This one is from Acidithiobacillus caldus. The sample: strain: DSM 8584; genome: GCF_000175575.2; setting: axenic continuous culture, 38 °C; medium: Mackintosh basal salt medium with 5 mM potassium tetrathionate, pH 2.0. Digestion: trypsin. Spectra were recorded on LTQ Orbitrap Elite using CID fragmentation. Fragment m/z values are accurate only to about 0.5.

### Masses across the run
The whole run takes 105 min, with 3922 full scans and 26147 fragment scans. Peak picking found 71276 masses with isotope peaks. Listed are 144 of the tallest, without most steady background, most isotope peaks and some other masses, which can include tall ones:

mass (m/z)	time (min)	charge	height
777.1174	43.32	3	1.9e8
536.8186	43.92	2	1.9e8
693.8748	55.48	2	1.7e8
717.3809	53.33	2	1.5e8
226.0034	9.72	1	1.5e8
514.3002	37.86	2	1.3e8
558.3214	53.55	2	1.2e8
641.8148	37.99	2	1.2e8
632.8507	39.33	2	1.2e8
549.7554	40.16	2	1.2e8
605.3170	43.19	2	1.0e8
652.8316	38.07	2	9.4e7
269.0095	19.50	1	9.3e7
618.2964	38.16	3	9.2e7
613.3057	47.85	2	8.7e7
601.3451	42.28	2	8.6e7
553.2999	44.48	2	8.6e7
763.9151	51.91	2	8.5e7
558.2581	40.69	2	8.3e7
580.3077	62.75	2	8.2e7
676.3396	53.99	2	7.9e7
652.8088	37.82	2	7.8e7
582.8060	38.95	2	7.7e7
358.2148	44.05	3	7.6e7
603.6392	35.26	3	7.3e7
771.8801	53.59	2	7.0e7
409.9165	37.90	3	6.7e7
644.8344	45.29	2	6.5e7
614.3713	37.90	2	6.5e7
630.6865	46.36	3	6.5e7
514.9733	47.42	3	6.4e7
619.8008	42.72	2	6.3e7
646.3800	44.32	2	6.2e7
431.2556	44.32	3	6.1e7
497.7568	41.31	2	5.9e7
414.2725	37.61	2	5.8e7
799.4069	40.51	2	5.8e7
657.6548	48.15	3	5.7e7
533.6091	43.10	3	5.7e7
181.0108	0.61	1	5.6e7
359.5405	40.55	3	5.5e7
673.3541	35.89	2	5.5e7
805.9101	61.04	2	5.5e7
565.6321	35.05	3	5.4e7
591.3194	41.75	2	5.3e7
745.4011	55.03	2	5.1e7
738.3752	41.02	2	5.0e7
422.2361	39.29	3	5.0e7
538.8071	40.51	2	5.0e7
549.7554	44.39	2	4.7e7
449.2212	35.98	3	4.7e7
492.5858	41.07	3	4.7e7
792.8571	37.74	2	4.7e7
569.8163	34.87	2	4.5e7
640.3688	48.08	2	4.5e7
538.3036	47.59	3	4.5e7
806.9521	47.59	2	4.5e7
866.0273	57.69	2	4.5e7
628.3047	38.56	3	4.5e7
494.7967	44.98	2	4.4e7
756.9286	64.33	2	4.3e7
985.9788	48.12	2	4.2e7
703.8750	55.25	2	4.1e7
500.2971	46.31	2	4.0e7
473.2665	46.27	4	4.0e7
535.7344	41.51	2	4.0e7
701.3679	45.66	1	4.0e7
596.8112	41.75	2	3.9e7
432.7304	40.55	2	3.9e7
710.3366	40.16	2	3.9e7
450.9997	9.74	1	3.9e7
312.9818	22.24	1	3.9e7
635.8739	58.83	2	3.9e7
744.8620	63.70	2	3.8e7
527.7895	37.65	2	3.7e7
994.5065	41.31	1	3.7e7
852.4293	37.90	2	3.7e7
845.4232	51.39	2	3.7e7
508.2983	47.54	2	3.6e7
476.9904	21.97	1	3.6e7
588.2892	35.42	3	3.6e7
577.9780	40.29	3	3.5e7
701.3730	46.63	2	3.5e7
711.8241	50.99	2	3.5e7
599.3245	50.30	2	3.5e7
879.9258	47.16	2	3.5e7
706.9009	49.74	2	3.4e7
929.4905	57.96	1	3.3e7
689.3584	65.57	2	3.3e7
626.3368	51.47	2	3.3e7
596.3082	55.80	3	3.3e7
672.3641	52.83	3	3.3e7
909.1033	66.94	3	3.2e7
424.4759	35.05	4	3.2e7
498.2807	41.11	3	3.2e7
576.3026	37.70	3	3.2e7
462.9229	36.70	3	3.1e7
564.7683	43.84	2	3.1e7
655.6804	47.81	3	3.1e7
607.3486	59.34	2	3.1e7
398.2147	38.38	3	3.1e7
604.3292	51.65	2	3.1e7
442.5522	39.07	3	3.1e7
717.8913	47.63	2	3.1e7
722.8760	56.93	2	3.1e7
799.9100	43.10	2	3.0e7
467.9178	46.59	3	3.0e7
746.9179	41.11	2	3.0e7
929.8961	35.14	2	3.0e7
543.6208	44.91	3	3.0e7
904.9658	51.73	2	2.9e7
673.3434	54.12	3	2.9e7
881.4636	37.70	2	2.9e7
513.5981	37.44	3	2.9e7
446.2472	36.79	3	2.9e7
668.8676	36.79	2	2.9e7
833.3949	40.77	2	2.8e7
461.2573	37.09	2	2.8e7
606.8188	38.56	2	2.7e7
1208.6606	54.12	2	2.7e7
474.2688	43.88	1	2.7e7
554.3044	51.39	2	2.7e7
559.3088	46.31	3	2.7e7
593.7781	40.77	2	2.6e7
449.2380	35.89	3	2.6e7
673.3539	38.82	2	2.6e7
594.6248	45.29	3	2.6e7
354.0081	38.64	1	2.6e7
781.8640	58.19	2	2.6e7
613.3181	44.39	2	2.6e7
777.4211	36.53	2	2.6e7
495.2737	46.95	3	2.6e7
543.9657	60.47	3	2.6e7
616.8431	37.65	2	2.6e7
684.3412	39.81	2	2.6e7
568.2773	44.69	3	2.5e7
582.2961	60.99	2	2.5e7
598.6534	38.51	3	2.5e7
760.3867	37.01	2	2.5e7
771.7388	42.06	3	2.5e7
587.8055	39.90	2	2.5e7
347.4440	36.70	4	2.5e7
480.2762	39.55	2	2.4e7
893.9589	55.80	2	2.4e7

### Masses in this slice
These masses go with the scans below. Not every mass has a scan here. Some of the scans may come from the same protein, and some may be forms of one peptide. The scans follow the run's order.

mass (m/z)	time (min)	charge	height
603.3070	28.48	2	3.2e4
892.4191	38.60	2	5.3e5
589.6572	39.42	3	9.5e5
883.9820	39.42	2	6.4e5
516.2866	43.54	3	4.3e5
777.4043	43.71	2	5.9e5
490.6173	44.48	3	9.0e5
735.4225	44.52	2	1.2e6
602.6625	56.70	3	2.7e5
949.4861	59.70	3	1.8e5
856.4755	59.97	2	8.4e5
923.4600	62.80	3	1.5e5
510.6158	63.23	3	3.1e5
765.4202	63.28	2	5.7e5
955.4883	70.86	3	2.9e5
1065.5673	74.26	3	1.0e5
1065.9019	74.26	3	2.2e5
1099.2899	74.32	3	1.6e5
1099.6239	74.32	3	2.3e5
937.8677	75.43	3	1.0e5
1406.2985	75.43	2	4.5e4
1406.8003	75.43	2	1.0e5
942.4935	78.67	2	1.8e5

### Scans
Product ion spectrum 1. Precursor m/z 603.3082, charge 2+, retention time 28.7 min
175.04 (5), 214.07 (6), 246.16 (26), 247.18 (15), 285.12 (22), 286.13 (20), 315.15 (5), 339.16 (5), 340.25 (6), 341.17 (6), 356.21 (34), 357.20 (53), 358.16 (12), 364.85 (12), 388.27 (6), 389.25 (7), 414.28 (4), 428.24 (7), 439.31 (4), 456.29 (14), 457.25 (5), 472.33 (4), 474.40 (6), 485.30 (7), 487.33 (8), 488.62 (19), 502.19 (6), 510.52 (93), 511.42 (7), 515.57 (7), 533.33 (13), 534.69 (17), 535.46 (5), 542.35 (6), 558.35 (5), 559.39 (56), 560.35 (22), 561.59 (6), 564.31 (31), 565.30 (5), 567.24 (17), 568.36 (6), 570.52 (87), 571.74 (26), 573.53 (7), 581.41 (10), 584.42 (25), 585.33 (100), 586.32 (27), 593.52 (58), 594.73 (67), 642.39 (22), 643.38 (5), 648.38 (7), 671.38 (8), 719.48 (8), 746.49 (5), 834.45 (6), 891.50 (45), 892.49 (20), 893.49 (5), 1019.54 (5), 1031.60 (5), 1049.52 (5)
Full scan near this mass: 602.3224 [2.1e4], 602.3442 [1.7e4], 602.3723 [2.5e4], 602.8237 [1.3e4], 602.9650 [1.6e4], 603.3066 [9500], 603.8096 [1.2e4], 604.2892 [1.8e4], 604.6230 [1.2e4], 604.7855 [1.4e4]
Annotated peaks:
175.04 → y1+
564.31 → y4+
340.25 → y5++
1049.52 → y8+
285.12 → b2+
414.28 → b3+
642.39 → b5+
594.73 → precursor-H2O++
565.30 → y4+ isotope
643.38 → b5+ isotope
Suggested sequence: RQEIDNFQR (very likely)

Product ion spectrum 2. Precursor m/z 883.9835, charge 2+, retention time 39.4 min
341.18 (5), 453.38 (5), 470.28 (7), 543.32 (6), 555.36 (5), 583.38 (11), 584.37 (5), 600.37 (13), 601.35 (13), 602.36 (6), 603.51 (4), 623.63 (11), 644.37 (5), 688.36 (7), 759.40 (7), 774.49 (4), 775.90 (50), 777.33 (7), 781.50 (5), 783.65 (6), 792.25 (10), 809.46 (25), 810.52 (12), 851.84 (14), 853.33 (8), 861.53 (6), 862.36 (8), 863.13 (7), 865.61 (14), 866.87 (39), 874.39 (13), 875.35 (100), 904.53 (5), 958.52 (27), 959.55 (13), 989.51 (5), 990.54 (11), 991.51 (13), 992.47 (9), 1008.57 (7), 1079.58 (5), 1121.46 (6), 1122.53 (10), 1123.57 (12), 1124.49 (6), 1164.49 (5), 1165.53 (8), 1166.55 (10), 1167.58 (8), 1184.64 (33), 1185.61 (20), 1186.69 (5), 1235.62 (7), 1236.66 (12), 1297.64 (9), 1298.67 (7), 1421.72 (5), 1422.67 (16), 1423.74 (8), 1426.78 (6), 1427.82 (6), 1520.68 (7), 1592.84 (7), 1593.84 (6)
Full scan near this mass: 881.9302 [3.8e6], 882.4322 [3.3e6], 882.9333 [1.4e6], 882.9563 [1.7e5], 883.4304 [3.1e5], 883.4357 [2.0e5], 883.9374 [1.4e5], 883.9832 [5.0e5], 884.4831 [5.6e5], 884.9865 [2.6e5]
Annotated peaks:
688.36 → y7+
759.40 → y8+
958.52 → y10+
1184.64 → y12+
1297.64 → y13+
1426.78 → y14+
341.18 → b3+
470.28 → b4+
583.38 → b5+
809.46 → b7+
1008.57 → b9+
1079.58 → b10+
1592.84 → b16+
543.32 → y5-NH3+
1166.55 → y12-H2O+
453.38 → b4-NH3+
990.54 → b9-H2O+
991.51 → b9-NH3+
555.36 → a5+
781.50 → a7+
792.25 → y15++ or b7-NH3+
875.35 → precursor-H2O++
584.37 → b5+ isotope
810.52 → b7+ isotope
959.55 → y10+ isotope
992.47 → b9-NH3+ isotope
1185.61 → y12+ isotope
1298.67 → y13+ isotope
1427.82 → y14+ isotope
1593.84 → b16+ isotope
Suggested sequence: ALRELPEAQAGAASLNR (near certain)

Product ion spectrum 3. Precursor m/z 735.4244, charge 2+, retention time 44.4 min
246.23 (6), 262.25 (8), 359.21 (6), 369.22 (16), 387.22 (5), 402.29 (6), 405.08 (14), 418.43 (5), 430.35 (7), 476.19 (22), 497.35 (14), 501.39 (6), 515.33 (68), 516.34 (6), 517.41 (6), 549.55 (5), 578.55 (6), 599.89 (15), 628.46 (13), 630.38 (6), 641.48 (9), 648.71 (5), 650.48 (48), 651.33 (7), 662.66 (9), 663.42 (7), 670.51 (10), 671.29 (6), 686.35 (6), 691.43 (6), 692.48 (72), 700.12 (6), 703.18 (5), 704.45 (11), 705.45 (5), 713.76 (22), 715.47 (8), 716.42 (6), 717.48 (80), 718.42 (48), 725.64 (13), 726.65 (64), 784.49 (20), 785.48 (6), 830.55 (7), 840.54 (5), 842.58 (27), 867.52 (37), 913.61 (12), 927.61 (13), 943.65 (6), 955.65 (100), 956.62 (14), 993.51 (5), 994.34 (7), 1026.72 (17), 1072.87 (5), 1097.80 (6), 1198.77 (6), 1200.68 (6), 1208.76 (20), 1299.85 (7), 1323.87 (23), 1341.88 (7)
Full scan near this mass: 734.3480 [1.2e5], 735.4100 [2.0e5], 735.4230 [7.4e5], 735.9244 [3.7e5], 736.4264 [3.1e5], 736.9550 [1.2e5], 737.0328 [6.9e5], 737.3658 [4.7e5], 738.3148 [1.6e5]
Annotated peaks:
262.25 → y2+
418.43 → y4+
515.33 → y5+
628.46 → y6+
784.49 → y7+
913.61 → y8+
1026.72 → y9+
1097.80 → y10+
549.55 → y10++
1198.77 → y11+
599.89 → y11++
1299.85 → y12+
650.48 → y12++
700.12 → y13++
686.35 → b7+
842.58 → b8+
955.65 → b9+
1208.76 → b12+
1323.87 → b13+
662.66 → b13++
497.35 → y5-H2O+
641.48 → y12-H2O++
927.61 → a9+
726.65 → precursor-H2O++
516.34 → y5+ isotope
785.48 → y7+ isotope
956.62 → b9+ isotope
Suggested sequence: AVTTALERIPGVDK (near certain)

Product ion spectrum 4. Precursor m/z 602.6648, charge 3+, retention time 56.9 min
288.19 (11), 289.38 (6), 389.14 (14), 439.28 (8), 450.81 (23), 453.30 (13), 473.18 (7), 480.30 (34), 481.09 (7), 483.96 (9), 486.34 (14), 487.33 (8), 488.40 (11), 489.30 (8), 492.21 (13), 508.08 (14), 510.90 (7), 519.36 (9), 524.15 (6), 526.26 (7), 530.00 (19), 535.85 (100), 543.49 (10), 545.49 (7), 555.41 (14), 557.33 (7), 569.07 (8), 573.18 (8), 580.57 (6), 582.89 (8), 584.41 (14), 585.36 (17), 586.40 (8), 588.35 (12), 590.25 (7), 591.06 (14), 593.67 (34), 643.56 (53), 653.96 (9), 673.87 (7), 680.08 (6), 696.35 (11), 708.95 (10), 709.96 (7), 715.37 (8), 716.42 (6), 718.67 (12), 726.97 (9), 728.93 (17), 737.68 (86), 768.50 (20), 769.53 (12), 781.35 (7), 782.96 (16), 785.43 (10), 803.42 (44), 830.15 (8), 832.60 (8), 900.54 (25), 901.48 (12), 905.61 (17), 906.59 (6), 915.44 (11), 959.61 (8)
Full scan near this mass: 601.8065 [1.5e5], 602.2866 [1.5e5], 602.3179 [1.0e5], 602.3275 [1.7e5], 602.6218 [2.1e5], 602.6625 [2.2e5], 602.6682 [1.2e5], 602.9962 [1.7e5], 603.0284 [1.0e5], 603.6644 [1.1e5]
Annotated peaks:
389.14 → y3+
486.34 → y4+
803.42 → y7+
900.54 → y8+
450.81 → y8++
519.36 → y9++
569.07 → y10++
768.50 → b6+
905.61 → b7+
453.30 → b7++
708.95 → b12++
439.28 → b3-H2O+
769.53 → b6+ isotope
901.48 → y8+ isotope
906.59 → b7+ isotope
Suggested sequence: RNWIVVHPGEMPLTR via the M+1 peak (near certain)

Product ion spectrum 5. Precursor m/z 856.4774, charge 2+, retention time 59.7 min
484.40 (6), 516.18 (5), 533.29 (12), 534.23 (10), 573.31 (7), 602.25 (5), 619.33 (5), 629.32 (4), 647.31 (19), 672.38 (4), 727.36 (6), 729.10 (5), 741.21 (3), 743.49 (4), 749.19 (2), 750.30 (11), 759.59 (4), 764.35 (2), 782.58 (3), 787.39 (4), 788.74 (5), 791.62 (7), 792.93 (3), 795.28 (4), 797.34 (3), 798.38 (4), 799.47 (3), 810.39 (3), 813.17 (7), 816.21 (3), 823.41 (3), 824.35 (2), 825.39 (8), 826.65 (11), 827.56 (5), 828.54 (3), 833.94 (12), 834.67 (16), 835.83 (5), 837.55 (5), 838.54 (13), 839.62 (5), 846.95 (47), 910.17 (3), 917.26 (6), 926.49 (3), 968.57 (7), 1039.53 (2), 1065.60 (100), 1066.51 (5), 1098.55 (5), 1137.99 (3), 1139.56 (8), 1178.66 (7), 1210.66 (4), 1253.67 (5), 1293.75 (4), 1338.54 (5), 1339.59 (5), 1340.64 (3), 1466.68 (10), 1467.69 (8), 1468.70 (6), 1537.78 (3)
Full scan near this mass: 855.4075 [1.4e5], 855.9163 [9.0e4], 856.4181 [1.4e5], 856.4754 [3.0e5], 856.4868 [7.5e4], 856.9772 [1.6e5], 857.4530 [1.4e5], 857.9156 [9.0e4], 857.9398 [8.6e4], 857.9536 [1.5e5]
Annotated peaks:
573.31 → y5+
672.38 → y6+
743.49 → y7+
968.57 → y9+
1065.60 → y10+
533.29 → y10++
1178.66 → y11+
1293.75 → y12+
764.35 → y14++
534.23 → b5+
647.31 → b6+
1139.56 → b11+
1210.66 → b12+
1339.59 → b13+
1537.78 → b15+
516.18 → b5-H2O+
629.32 → b6-H2O+
823.41 → b8-H2O+
619.33 → a6+
1066.51 → y10+ isotope
1340.64 → b13+ isotope
Suggested sequence: LAAYDLPPQAVAEVVR (near certain)

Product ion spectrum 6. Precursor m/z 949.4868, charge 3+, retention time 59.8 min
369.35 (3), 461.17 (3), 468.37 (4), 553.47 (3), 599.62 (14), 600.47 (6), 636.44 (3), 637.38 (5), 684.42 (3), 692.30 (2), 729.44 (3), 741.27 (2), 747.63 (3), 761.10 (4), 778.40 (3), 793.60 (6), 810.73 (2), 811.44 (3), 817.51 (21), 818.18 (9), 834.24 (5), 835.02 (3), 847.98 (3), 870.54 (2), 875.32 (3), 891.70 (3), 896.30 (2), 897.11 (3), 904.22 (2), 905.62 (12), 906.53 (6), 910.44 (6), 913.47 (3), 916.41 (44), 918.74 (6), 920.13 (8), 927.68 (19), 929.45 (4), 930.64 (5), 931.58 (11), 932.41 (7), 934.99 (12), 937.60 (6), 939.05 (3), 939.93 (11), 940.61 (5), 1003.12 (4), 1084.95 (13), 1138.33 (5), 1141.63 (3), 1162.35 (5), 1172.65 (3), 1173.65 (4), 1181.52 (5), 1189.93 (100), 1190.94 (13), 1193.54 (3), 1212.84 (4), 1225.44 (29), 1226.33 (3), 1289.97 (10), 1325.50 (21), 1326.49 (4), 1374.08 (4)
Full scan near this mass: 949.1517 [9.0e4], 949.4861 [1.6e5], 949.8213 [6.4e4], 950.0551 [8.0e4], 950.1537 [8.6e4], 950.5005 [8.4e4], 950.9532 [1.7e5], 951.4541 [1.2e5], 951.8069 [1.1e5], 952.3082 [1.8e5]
Annotated peaks:
461.17 → y4+
778.40 → y7+
939.05 → y16++
1084.95 → y18++
1141.63 → y19++
1189.93 → y20++
1225.44 → y21++
1289.97 → y22++
1325.50 → y23++
916.41 → y24+++
468.37 → b5+
904.22 → b16++
817.51 → y14++ or y21+++
Suggested sequence: VPAEAPIYQ(deam)QDLRPVQYVMADTQGR (toss-up); VPAEAPIYQQ(deam)DLRPVQYVMADTQGR (long shot); VPAEAPIYQQDLRPVQYVMADTQGR via the M+1 peak (long shot)

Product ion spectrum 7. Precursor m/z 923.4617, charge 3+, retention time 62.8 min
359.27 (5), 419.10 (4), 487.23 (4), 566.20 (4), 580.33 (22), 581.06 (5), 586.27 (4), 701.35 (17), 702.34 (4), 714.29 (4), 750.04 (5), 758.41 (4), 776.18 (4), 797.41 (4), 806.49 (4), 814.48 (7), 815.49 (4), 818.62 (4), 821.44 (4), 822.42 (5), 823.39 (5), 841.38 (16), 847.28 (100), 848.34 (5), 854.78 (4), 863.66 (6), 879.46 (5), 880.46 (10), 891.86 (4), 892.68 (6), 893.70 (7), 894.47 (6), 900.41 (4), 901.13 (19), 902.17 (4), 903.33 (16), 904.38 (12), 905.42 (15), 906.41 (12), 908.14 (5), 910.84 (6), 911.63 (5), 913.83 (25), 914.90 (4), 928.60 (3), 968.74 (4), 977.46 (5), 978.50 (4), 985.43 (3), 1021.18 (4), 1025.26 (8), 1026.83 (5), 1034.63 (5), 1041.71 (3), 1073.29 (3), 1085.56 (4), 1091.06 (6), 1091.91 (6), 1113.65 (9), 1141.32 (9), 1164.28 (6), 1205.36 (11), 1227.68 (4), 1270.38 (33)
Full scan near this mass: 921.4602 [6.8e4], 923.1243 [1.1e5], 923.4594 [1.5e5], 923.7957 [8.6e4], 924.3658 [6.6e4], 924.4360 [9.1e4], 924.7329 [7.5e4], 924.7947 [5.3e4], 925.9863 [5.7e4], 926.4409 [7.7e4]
Annotated peaks:
359.27 → y3+
487.23 → y4+
586.27 → y5+
701.35 → y6+
814.48 → y7+
928.60 → y8+
1041.71 → y9+
1227.68 → y11+
903.33 → y17++
1113.65 → y21++
1164.28 → y22++
1270.38 → y24++
880.46 → y25+++
1141.32 → b22++
1205.36 → b23++
1025.26 → b20-H2O++
847.28 → y16++ or y24+++
702.34 → y6+ isotope
Suggested sequence: EVPDTGESFIVHGATDALNIDVQPSR via the M+1 peak (near certain)

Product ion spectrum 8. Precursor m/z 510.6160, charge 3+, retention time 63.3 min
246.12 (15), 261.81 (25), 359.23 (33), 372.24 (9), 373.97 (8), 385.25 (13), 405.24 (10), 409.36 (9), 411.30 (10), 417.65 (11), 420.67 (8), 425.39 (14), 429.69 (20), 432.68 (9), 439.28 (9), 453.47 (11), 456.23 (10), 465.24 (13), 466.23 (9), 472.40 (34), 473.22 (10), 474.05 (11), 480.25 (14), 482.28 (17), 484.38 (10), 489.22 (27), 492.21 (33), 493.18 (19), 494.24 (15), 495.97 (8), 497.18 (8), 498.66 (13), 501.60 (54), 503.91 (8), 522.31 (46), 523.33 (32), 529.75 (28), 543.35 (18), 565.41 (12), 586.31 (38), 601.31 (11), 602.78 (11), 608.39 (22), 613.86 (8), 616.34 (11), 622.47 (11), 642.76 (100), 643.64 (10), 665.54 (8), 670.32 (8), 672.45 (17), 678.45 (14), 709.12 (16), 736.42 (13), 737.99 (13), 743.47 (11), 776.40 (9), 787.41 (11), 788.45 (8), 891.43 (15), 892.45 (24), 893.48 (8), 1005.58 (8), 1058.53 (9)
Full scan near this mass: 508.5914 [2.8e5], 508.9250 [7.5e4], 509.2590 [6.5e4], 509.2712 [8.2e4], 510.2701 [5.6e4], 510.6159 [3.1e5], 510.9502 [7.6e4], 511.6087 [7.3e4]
Annotated peaks:
246.12 → y2+
359.23 → y3+
472.40 → y4+
543.35 → y5+
672.45 → y6+
743.47 → y7+
372.24 → y7++
465.24 → y9++
601.31 → b7+
787.41 → b9+
429.69 → b10++
1058.53 → b12+
529.75 → b12++
586.31 → b13++
642.76 → b14++
678.45 → b15++
670.32 → b8-H2O+ or y14-H2O++
473.22 → y4+ isotope
Suggested sequence: TAGSNAVSVAEALIAR (very likely)

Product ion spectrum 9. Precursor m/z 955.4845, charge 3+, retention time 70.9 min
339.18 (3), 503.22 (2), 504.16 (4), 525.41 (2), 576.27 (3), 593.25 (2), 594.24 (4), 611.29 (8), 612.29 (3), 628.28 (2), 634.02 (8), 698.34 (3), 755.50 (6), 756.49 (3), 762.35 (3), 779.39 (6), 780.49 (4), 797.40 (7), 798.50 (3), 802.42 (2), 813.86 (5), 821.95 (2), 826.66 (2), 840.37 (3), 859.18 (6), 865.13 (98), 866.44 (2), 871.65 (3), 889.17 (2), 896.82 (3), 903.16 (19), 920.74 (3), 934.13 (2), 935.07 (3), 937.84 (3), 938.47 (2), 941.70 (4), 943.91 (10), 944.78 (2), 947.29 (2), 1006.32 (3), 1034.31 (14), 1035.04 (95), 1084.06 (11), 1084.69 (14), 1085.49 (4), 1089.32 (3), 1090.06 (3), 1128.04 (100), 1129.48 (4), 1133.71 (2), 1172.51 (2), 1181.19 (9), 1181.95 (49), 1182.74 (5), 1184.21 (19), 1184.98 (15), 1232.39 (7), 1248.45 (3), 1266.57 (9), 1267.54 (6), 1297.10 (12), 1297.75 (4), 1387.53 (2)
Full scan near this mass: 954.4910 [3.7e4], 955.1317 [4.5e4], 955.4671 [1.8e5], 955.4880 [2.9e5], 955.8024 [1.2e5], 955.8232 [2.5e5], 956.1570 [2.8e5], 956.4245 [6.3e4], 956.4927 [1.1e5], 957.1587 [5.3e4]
Annotated peaks:
628.28 → y6+
1266.57 → y12+
634.02 → y12++
1034.31 → y19++
1084.06 → y20++
1128.04 → y21++
1184.21 → y22++
1297.10 → y24++
865.13 → y24+++
903.16 → y25+++
797.40 → b8+
593.25 → b6-H2O+
594.24 → b6-NH3+
779.39 → b8-H2O+
780.49 → b8-H2O+ isotope
798.50 → b8+ isotope
1267.54 → y12+ isotope
Suggested sequence: ASNPQISVPMVDIFVPYPGHSPGEVAR (very likely)

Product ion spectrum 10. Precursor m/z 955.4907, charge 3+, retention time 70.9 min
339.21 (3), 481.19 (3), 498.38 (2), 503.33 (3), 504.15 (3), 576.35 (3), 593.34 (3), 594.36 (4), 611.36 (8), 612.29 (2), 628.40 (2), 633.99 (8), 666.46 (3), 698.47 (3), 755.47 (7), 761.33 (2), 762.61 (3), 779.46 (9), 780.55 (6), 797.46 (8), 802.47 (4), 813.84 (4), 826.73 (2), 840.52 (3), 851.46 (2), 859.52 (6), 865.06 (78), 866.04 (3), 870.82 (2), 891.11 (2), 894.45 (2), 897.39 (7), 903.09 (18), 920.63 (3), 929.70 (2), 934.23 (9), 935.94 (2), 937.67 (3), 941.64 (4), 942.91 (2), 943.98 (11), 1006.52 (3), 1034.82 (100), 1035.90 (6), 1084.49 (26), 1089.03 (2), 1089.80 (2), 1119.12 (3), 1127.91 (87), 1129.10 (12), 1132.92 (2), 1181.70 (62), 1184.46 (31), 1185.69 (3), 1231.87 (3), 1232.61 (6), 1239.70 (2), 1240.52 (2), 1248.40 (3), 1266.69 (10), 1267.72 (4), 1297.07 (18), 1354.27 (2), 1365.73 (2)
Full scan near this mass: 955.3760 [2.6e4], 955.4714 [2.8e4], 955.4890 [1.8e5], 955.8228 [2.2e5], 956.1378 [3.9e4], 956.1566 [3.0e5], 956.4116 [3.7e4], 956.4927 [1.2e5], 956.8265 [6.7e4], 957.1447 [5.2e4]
The same precursor as scan 9 and at about the same time. The peaks in common include scan 9's y6+, y12+, y20++, y21++, y22++, y24++, y24+++ and y25+++.
Annotated peaks:
628.40 → y6+
1006.52 → y10+
1266.69 → y12+
1365.73 → y13+
920.63 → y17++
1034.82 → y19++
1084.49 → y20++
1127.91 → y21++
1184.46 → y22++
1297.07 → y24++
865.06 → y24+++
903.09 → y25+++
498.38 → b5+
797.46 → b8+
894.45 → b9+
1239.70 → b12+
481.19 → b5-NH3+
593.34 → b6-H2O+
594.36 → b6-NH3+
779.46 → b8-H2O+
1267.72 → y12+ isotope
Suggested sequence: ASNPQISVPMVDIFVPYPGHSPGEVAR (near certain)

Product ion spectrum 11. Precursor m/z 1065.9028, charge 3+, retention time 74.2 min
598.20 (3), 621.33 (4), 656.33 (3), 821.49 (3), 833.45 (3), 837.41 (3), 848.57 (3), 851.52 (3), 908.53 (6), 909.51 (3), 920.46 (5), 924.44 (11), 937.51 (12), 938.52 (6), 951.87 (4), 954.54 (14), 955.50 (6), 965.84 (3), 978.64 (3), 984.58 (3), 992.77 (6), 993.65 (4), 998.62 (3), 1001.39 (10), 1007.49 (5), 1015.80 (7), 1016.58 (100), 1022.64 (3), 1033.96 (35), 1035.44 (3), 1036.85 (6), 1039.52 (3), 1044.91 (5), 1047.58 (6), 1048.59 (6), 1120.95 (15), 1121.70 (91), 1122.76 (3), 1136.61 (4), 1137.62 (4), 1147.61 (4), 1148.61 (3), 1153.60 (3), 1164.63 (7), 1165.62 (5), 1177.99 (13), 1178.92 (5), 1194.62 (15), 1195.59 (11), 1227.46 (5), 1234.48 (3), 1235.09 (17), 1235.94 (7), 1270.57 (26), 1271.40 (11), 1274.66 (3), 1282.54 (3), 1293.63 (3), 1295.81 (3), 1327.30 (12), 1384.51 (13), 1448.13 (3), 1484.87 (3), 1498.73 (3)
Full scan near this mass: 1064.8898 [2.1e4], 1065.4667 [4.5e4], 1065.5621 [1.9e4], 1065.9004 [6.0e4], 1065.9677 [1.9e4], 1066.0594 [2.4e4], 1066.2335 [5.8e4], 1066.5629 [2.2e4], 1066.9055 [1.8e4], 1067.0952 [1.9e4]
Annotated peaks:
621.33 → y5+
821.49 → y7+
984.58 → y8+
1194.62 → y10+
1293.63 → y11+
924.44 → y16++
1120.95 → y20++
1177.99 → y21++
1235.09 → y22++
1270.57 → y23++
1327.30 → y24++
1384.51 → y25++
656.33 → b6+
1001.39 → b19++
937.51 → b9-H2O+
1147.61 → b11-H2O+
1195.59 → y10+ isotope
Suggested sequence: SNVQNLAN(deam)LPIPSPHYGVVPLYSLGNFQR (very likely)

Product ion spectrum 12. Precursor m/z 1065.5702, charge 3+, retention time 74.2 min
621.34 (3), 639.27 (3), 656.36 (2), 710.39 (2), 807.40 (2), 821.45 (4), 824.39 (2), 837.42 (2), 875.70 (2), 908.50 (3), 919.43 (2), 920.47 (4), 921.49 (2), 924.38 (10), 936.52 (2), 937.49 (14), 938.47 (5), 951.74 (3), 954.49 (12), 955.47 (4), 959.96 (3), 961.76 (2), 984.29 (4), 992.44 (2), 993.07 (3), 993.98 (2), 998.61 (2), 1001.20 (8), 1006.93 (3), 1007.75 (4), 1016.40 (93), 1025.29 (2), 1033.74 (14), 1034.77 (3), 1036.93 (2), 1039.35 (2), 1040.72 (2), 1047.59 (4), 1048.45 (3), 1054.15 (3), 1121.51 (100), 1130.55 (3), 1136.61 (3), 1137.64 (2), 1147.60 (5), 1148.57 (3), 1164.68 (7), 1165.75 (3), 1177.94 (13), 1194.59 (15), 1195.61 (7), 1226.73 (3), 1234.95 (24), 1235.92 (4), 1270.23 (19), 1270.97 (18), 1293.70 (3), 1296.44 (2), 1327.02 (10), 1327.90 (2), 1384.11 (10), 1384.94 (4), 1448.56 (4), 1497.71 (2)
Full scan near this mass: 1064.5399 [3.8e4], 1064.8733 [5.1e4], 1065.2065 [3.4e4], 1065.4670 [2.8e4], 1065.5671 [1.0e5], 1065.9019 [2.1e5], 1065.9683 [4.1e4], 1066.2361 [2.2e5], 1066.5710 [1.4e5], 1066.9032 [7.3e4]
Compared with scan 11, the neutral mass is about 1.00 Da lighter. Recurring here: scan 11's y10+, y11+, y16++, y21++, y22++, y23++, y24++ and y25++.
Annotated peaks:
621.34 → y5+
821.45 → y7+
1194.59 → y10+
1293.70 → y11+
924.38 → y16++
1016.40 → y18++
1121.51 → y20++
1177.94 → y21++
1234.95 → y22++
1270.23 → y23++
1327.02 → y24++
1384.11 → y25++
656.36 → b6+
954.49 → b9+
1164.68 → b11+
1001.20 → b19++
639.27 → b6-NH3+
710.39 → b7-NH3+
824.39 → b8-NH3+
936.52 → b9-H2O+
937.49 → b9-NH3+
1147.60 → b11-NH3+
938.47 → b9-NH3+ isotope
955.47 → b9+ isotope
1148.57 → b11-NH3+ isotope
1165.75 → b11+ isotope
1195.61 → y10+ isotope
Suggested sequence: SNVQNLANLPIPSPHYGVVPLYSLGNFQR (near certain)

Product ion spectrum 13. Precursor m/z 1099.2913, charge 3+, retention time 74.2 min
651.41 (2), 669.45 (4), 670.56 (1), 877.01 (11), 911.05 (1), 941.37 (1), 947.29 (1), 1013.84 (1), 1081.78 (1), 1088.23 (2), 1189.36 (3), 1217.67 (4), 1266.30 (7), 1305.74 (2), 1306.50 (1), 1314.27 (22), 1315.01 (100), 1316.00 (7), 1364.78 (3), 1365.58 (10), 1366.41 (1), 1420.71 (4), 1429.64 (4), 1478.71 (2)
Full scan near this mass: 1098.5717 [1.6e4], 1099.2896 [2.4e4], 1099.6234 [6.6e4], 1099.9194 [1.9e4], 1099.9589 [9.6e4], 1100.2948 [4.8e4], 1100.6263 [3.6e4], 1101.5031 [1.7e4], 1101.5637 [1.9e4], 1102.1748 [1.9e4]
Annotated peaks:
1217.67 → y25++
1314.27 → y27++
1364.78 → y28++
669.45 → b6+
670.56 → b6+ isotope
Suggested sequence: LQVVQTPPGPPVLAPVVAEVYGPSAAVRDAVAK (toss-up)

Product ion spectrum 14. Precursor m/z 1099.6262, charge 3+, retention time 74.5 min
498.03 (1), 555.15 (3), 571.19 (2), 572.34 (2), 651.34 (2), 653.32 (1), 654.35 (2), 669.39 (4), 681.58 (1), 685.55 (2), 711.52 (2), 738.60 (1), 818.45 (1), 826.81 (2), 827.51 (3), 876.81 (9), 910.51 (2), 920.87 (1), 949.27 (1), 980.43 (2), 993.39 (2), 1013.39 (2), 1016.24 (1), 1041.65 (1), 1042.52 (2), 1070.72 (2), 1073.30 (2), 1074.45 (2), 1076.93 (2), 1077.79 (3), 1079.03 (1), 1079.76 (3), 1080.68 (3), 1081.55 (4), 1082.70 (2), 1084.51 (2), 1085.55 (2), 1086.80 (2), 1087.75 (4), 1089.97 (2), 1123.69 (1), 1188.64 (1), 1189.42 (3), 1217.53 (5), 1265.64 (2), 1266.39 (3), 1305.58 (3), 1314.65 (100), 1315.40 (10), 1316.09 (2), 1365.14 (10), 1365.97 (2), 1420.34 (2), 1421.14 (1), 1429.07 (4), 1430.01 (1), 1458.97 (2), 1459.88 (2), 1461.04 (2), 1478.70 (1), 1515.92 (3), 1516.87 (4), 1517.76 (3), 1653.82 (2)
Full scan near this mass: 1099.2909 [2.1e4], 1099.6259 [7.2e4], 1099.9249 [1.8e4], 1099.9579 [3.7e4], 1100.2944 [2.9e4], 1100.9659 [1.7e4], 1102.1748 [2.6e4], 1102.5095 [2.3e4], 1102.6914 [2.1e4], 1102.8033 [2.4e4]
Annotated peaks:
1217.53 → y25++
1314.65 → y27++
876.81 → y27+++
1365.14 → y28++
1429.07 → y29++
669.39 → b6+
1515.92 → y15-NH3+
Suggested sequence: LQVVQTPPGPPVLAPVVAEVYGPSAAVRDAVAK via the M+1 peak (very likely)

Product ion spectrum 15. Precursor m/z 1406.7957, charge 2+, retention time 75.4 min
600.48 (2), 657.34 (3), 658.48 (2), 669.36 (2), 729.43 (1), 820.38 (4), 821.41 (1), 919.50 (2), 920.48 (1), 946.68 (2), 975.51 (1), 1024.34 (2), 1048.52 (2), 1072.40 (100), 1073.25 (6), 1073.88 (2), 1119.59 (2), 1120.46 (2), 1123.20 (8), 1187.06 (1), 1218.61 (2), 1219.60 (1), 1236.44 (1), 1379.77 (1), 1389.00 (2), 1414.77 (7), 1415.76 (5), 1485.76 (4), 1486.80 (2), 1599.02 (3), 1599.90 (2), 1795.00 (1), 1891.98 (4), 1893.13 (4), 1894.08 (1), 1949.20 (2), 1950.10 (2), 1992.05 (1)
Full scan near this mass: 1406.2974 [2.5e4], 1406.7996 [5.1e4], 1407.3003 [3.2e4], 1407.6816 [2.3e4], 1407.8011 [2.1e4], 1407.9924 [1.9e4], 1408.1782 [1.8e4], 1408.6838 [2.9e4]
Annotated peaks:
657.34 → y7+
820.38 → y8+
919.50 → y9+
1048.52 → y10+
1119.59 → y11+
1218.61 → y12+
1414.77 → y14+
1485.76 → y15+
1599.02 → y16+
1891.98 → y19+
1949.20 → y20+
1072.40 → y22++
669.36 → b6+
1379.77 → b14-H2O+
821.41 → y8+ isotope
1120.46 → y11+ isotope
1219.60 → y12+ isotope
1415.76 → y14+ isotope
1486.80 → y15+ isotope
1599.90 → y16+ isotope
1950.10 → y20+ isotope
Suggested sequence: LQVVQTPPGPPVLAPVVAEVYGPSAAVR via the M+1 peak (very likely)

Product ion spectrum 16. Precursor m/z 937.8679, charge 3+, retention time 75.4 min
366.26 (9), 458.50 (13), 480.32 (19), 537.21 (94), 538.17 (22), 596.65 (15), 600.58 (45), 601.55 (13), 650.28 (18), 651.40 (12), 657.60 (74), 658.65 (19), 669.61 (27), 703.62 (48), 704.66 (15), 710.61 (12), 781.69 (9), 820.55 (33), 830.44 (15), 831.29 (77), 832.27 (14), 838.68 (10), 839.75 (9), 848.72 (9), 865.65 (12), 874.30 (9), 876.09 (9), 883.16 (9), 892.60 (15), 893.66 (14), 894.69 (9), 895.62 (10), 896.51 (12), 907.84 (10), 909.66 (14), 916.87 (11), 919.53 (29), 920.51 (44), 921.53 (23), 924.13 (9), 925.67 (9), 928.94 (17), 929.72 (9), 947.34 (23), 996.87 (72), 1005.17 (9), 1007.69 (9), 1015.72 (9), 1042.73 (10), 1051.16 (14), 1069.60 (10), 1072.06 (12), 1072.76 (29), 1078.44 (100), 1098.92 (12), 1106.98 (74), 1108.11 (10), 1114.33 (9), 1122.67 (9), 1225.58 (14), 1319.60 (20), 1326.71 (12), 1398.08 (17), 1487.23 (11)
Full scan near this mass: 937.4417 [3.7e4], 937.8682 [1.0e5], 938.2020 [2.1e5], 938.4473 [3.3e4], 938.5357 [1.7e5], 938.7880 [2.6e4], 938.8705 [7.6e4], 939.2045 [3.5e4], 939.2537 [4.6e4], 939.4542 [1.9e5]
Annotated peaks:
600.58 → y6+
657.60 → y7+
820.55 → y8+
919.53 → y9+
1122.67 → y23++
669.61 → b6+
920.51 → b9+
1398.08 → b14+
996.87 → b20++
1078.44 → b21++
1106.98 → b22++
1319.60 → b27++
1225.58 → b25-H2O++
601.55 → y6+ isotope
658.65 → y7+ isotope
921.53 → b9+ isotope
Suggested sequence: LQVVQTPPGPPVLAPVVAEVYGPSAAVR (very likely)

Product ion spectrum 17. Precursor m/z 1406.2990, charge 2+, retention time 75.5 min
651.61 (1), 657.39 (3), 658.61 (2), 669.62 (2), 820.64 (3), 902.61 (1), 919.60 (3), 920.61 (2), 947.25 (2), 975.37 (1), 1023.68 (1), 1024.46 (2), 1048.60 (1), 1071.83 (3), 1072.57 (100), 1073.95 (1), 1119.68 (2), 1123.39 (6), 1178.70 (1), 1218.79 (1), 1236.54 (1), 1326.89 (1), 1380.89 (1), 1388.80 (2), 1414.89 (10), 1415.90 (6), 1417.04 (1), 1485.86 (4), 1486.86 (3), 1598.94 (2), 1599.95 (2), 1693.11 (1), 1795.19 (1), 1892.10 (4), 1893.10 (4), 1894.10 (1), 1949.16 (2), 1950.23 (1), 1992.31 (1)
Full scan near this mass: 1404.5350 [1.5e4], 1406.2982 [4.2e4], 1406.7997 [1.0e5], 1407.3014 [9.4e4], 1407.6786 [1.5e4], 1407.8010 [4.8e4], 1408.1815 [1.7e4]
The same neutral mass as scan 16, in a different charge state and at about the same time. Shared peaks include scan 16's y7+, y8+ and y9+.
Annotated peaks:
657.39 → y7+
820.64 → y8+
919.60 → y9+
1048.60 → y10+
1119.68 → y11+
1414.89 → y14+
1485.86 → y15+
1892.10 → y19+
1949.16 → y20+
1072.57 → y22++
1326.89 → b13+
1693.11 → b17+
1380.89 → b14-NH3+
1415.90 → y14+ isotope
1486.86 → y15+ isotope
1950.23 → y20+ isotope
Suggested sequence: LQVVQTPPGPPVLAPVVAEVYGPSAAVR (near certain)

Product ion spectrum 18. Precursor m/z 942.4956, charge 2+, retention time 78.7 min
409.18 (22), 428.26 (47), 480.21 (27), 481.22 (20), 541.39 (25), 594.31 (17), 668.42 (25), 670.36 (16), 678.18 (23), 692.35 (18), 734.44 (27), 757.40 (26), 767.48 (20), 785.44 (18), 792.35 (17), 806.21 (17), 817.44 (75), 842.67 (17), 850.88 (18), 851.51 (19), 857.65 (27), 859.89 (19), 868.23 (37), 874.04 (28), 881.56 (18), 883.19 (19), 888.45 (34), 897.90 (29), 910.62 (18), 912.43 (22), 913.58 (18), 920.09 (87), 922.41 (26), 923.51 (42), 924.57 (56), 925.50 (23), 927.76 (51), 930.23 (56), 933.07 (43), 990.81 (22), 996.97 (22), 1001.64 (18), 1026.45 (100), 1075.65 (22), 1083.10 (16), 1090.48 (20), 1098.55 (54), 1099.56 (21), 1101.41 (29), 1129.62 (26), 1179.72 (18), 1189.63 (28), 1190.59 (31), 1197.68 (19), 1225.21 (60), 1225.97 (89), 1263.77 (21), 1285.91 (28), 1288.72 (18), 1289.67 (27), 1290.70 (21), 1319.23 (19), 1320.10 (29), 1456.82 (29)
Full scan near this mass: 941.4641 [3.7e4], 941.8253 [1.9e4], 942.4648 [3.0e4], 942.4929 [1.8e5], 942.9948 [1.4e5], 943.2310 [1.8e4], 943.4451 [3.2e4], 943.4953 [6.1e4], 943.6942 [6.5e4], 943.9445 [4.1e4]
Annotated peaks:
428.26 → y4+
541.39 → y5+
670.36 → y6+
757.40 → y7+
888.45 → y8+
1001.64 → y9+
1129.62 → y10+
734.44 → y13++
1456.82 → b13+
933.07 → precursor-H2O++
Suggested sequence: MVADPLQQLMSELPGVR (near certain)

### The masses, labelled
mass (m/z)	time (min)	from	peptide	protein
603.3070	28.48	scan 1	RQEIDNFQR	Outer membrane protein H (A0A1E7Z0M4)
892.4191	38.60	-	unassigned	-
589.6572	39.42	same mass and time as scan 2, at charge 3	ALRELPEAQAGAASLNR	Outer membrane protein H (A0A1E7Z0M4)
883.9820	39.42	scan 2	ALRELPEAQAGAASLNR	Outer membrane protein H (A0A1E7Z0M4)
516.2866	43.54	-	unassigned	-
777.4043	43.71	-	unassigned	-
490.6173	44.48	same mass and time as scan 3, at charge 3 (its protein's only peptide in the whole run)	AVTTALERIPGVDK	Heavy metal-binding protein (A0A1E7YWE0) (rests on one peptide)
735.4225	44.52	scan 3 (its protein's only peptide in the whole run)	AVTTALERIPGVDK	Heavy metal-binding protein (A0A1E7YWE0) (rests on one peptide)
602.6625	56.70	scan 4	RNWIVVHPGEMPLTR via the M+1 peak	Acriflavin resistance protein (A0A1E7YKP8)
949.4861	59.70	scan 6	VPAEAPIYQ(deam)QDLRPVQYVMADTQGR (uncertain)	Acriflavin resistance protein (A0A1E7YKP8)
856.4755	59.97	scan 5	LAAYDLPPQAVAEVVR	Acriflavin resistance protein (A0A1E7YKP8)
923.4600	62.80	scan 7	EVPDTGESFIVHGATDALNIDVQPSR via the M+1 peak	Acriflavin resistance protein (A0A1E7YKP8)
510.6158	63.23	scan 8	TAGSNAVSVAEALIAR	Acriflavin resistance protein (A0A1E7YKP8)
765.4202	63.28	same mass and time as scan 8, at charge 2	TAGSNAVSVAEALIAR	Acriflavin resistance protein (A0A1E7YKP8)
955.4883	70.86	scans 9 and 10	ASNPQISVPMVDIFVPYPGHSPGEVAR	Acriflavin resistance protein (A0A1E7YKP8)
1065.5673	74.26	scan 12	SNVQNLANLPIPSPHYGVVPLYSLGNFQR	Acriflavin resistance protein (A0A1E7YKP8)
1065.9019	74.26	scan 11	SNVQNLAN(deam)LPIPSPHYGVVPLYSLGNFQR	Acriflavin resistance protein (A0A1E7YKP8)
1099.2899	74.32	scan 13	LQVVQTPPGPPVLAPVVAEVYGPSAAVRDAVAK (uncertain)	Acriflavin resistance protein (A0A1E7YKP8), if the peptide is right
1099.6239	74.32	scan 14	LQVVQTPPGPPVLAPVVAEVYGPSAAVRDAVAK via the M+1 peak	Acriflavin resistance protein (A0A1E7YKP8)
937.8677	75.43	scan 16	LQVVQTPPGPPVLAPVVAEVYGPSAAVR	Acriflavin resistance protein (A0A1E7YKP8)
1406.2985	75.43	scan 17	LQVVQTPPGPPVLAPVVAEVYGPSAAVR	Acriflavin resistance protein (A0A1E7YKP8)
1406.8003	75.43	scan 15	LQVVQTPPGPPVLAPVVAEVYGPSAAVR via the M+1 peak	Acriflavin resistance protein (A0A1E7YKP8)
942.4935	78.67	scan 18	MVADPLQQLMSELPGVR	Acriflavin resistance protein (A0A1E7YKP8)

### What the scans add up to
- Scans 1 and 2: 2 peptides of Outer membrane protein H (BAE27_13485, A0A1E7Z0M4). These scans cover residues 41-57 and 70-78 of its 182 residues.
- Scans 4, 5, 6, 7, 8, 9, 10, 11, 12, 14, 15, 16, 17 and 18: 10 peptides of Acriflavin resistance protein (BAE27_11760, A0A1E7YKP8). These scans cover residues 55-98, 186-227, 317-332, 695-727, 809-862 and 1096-1110 of its 1162 residues. Scan 13 may belong here too.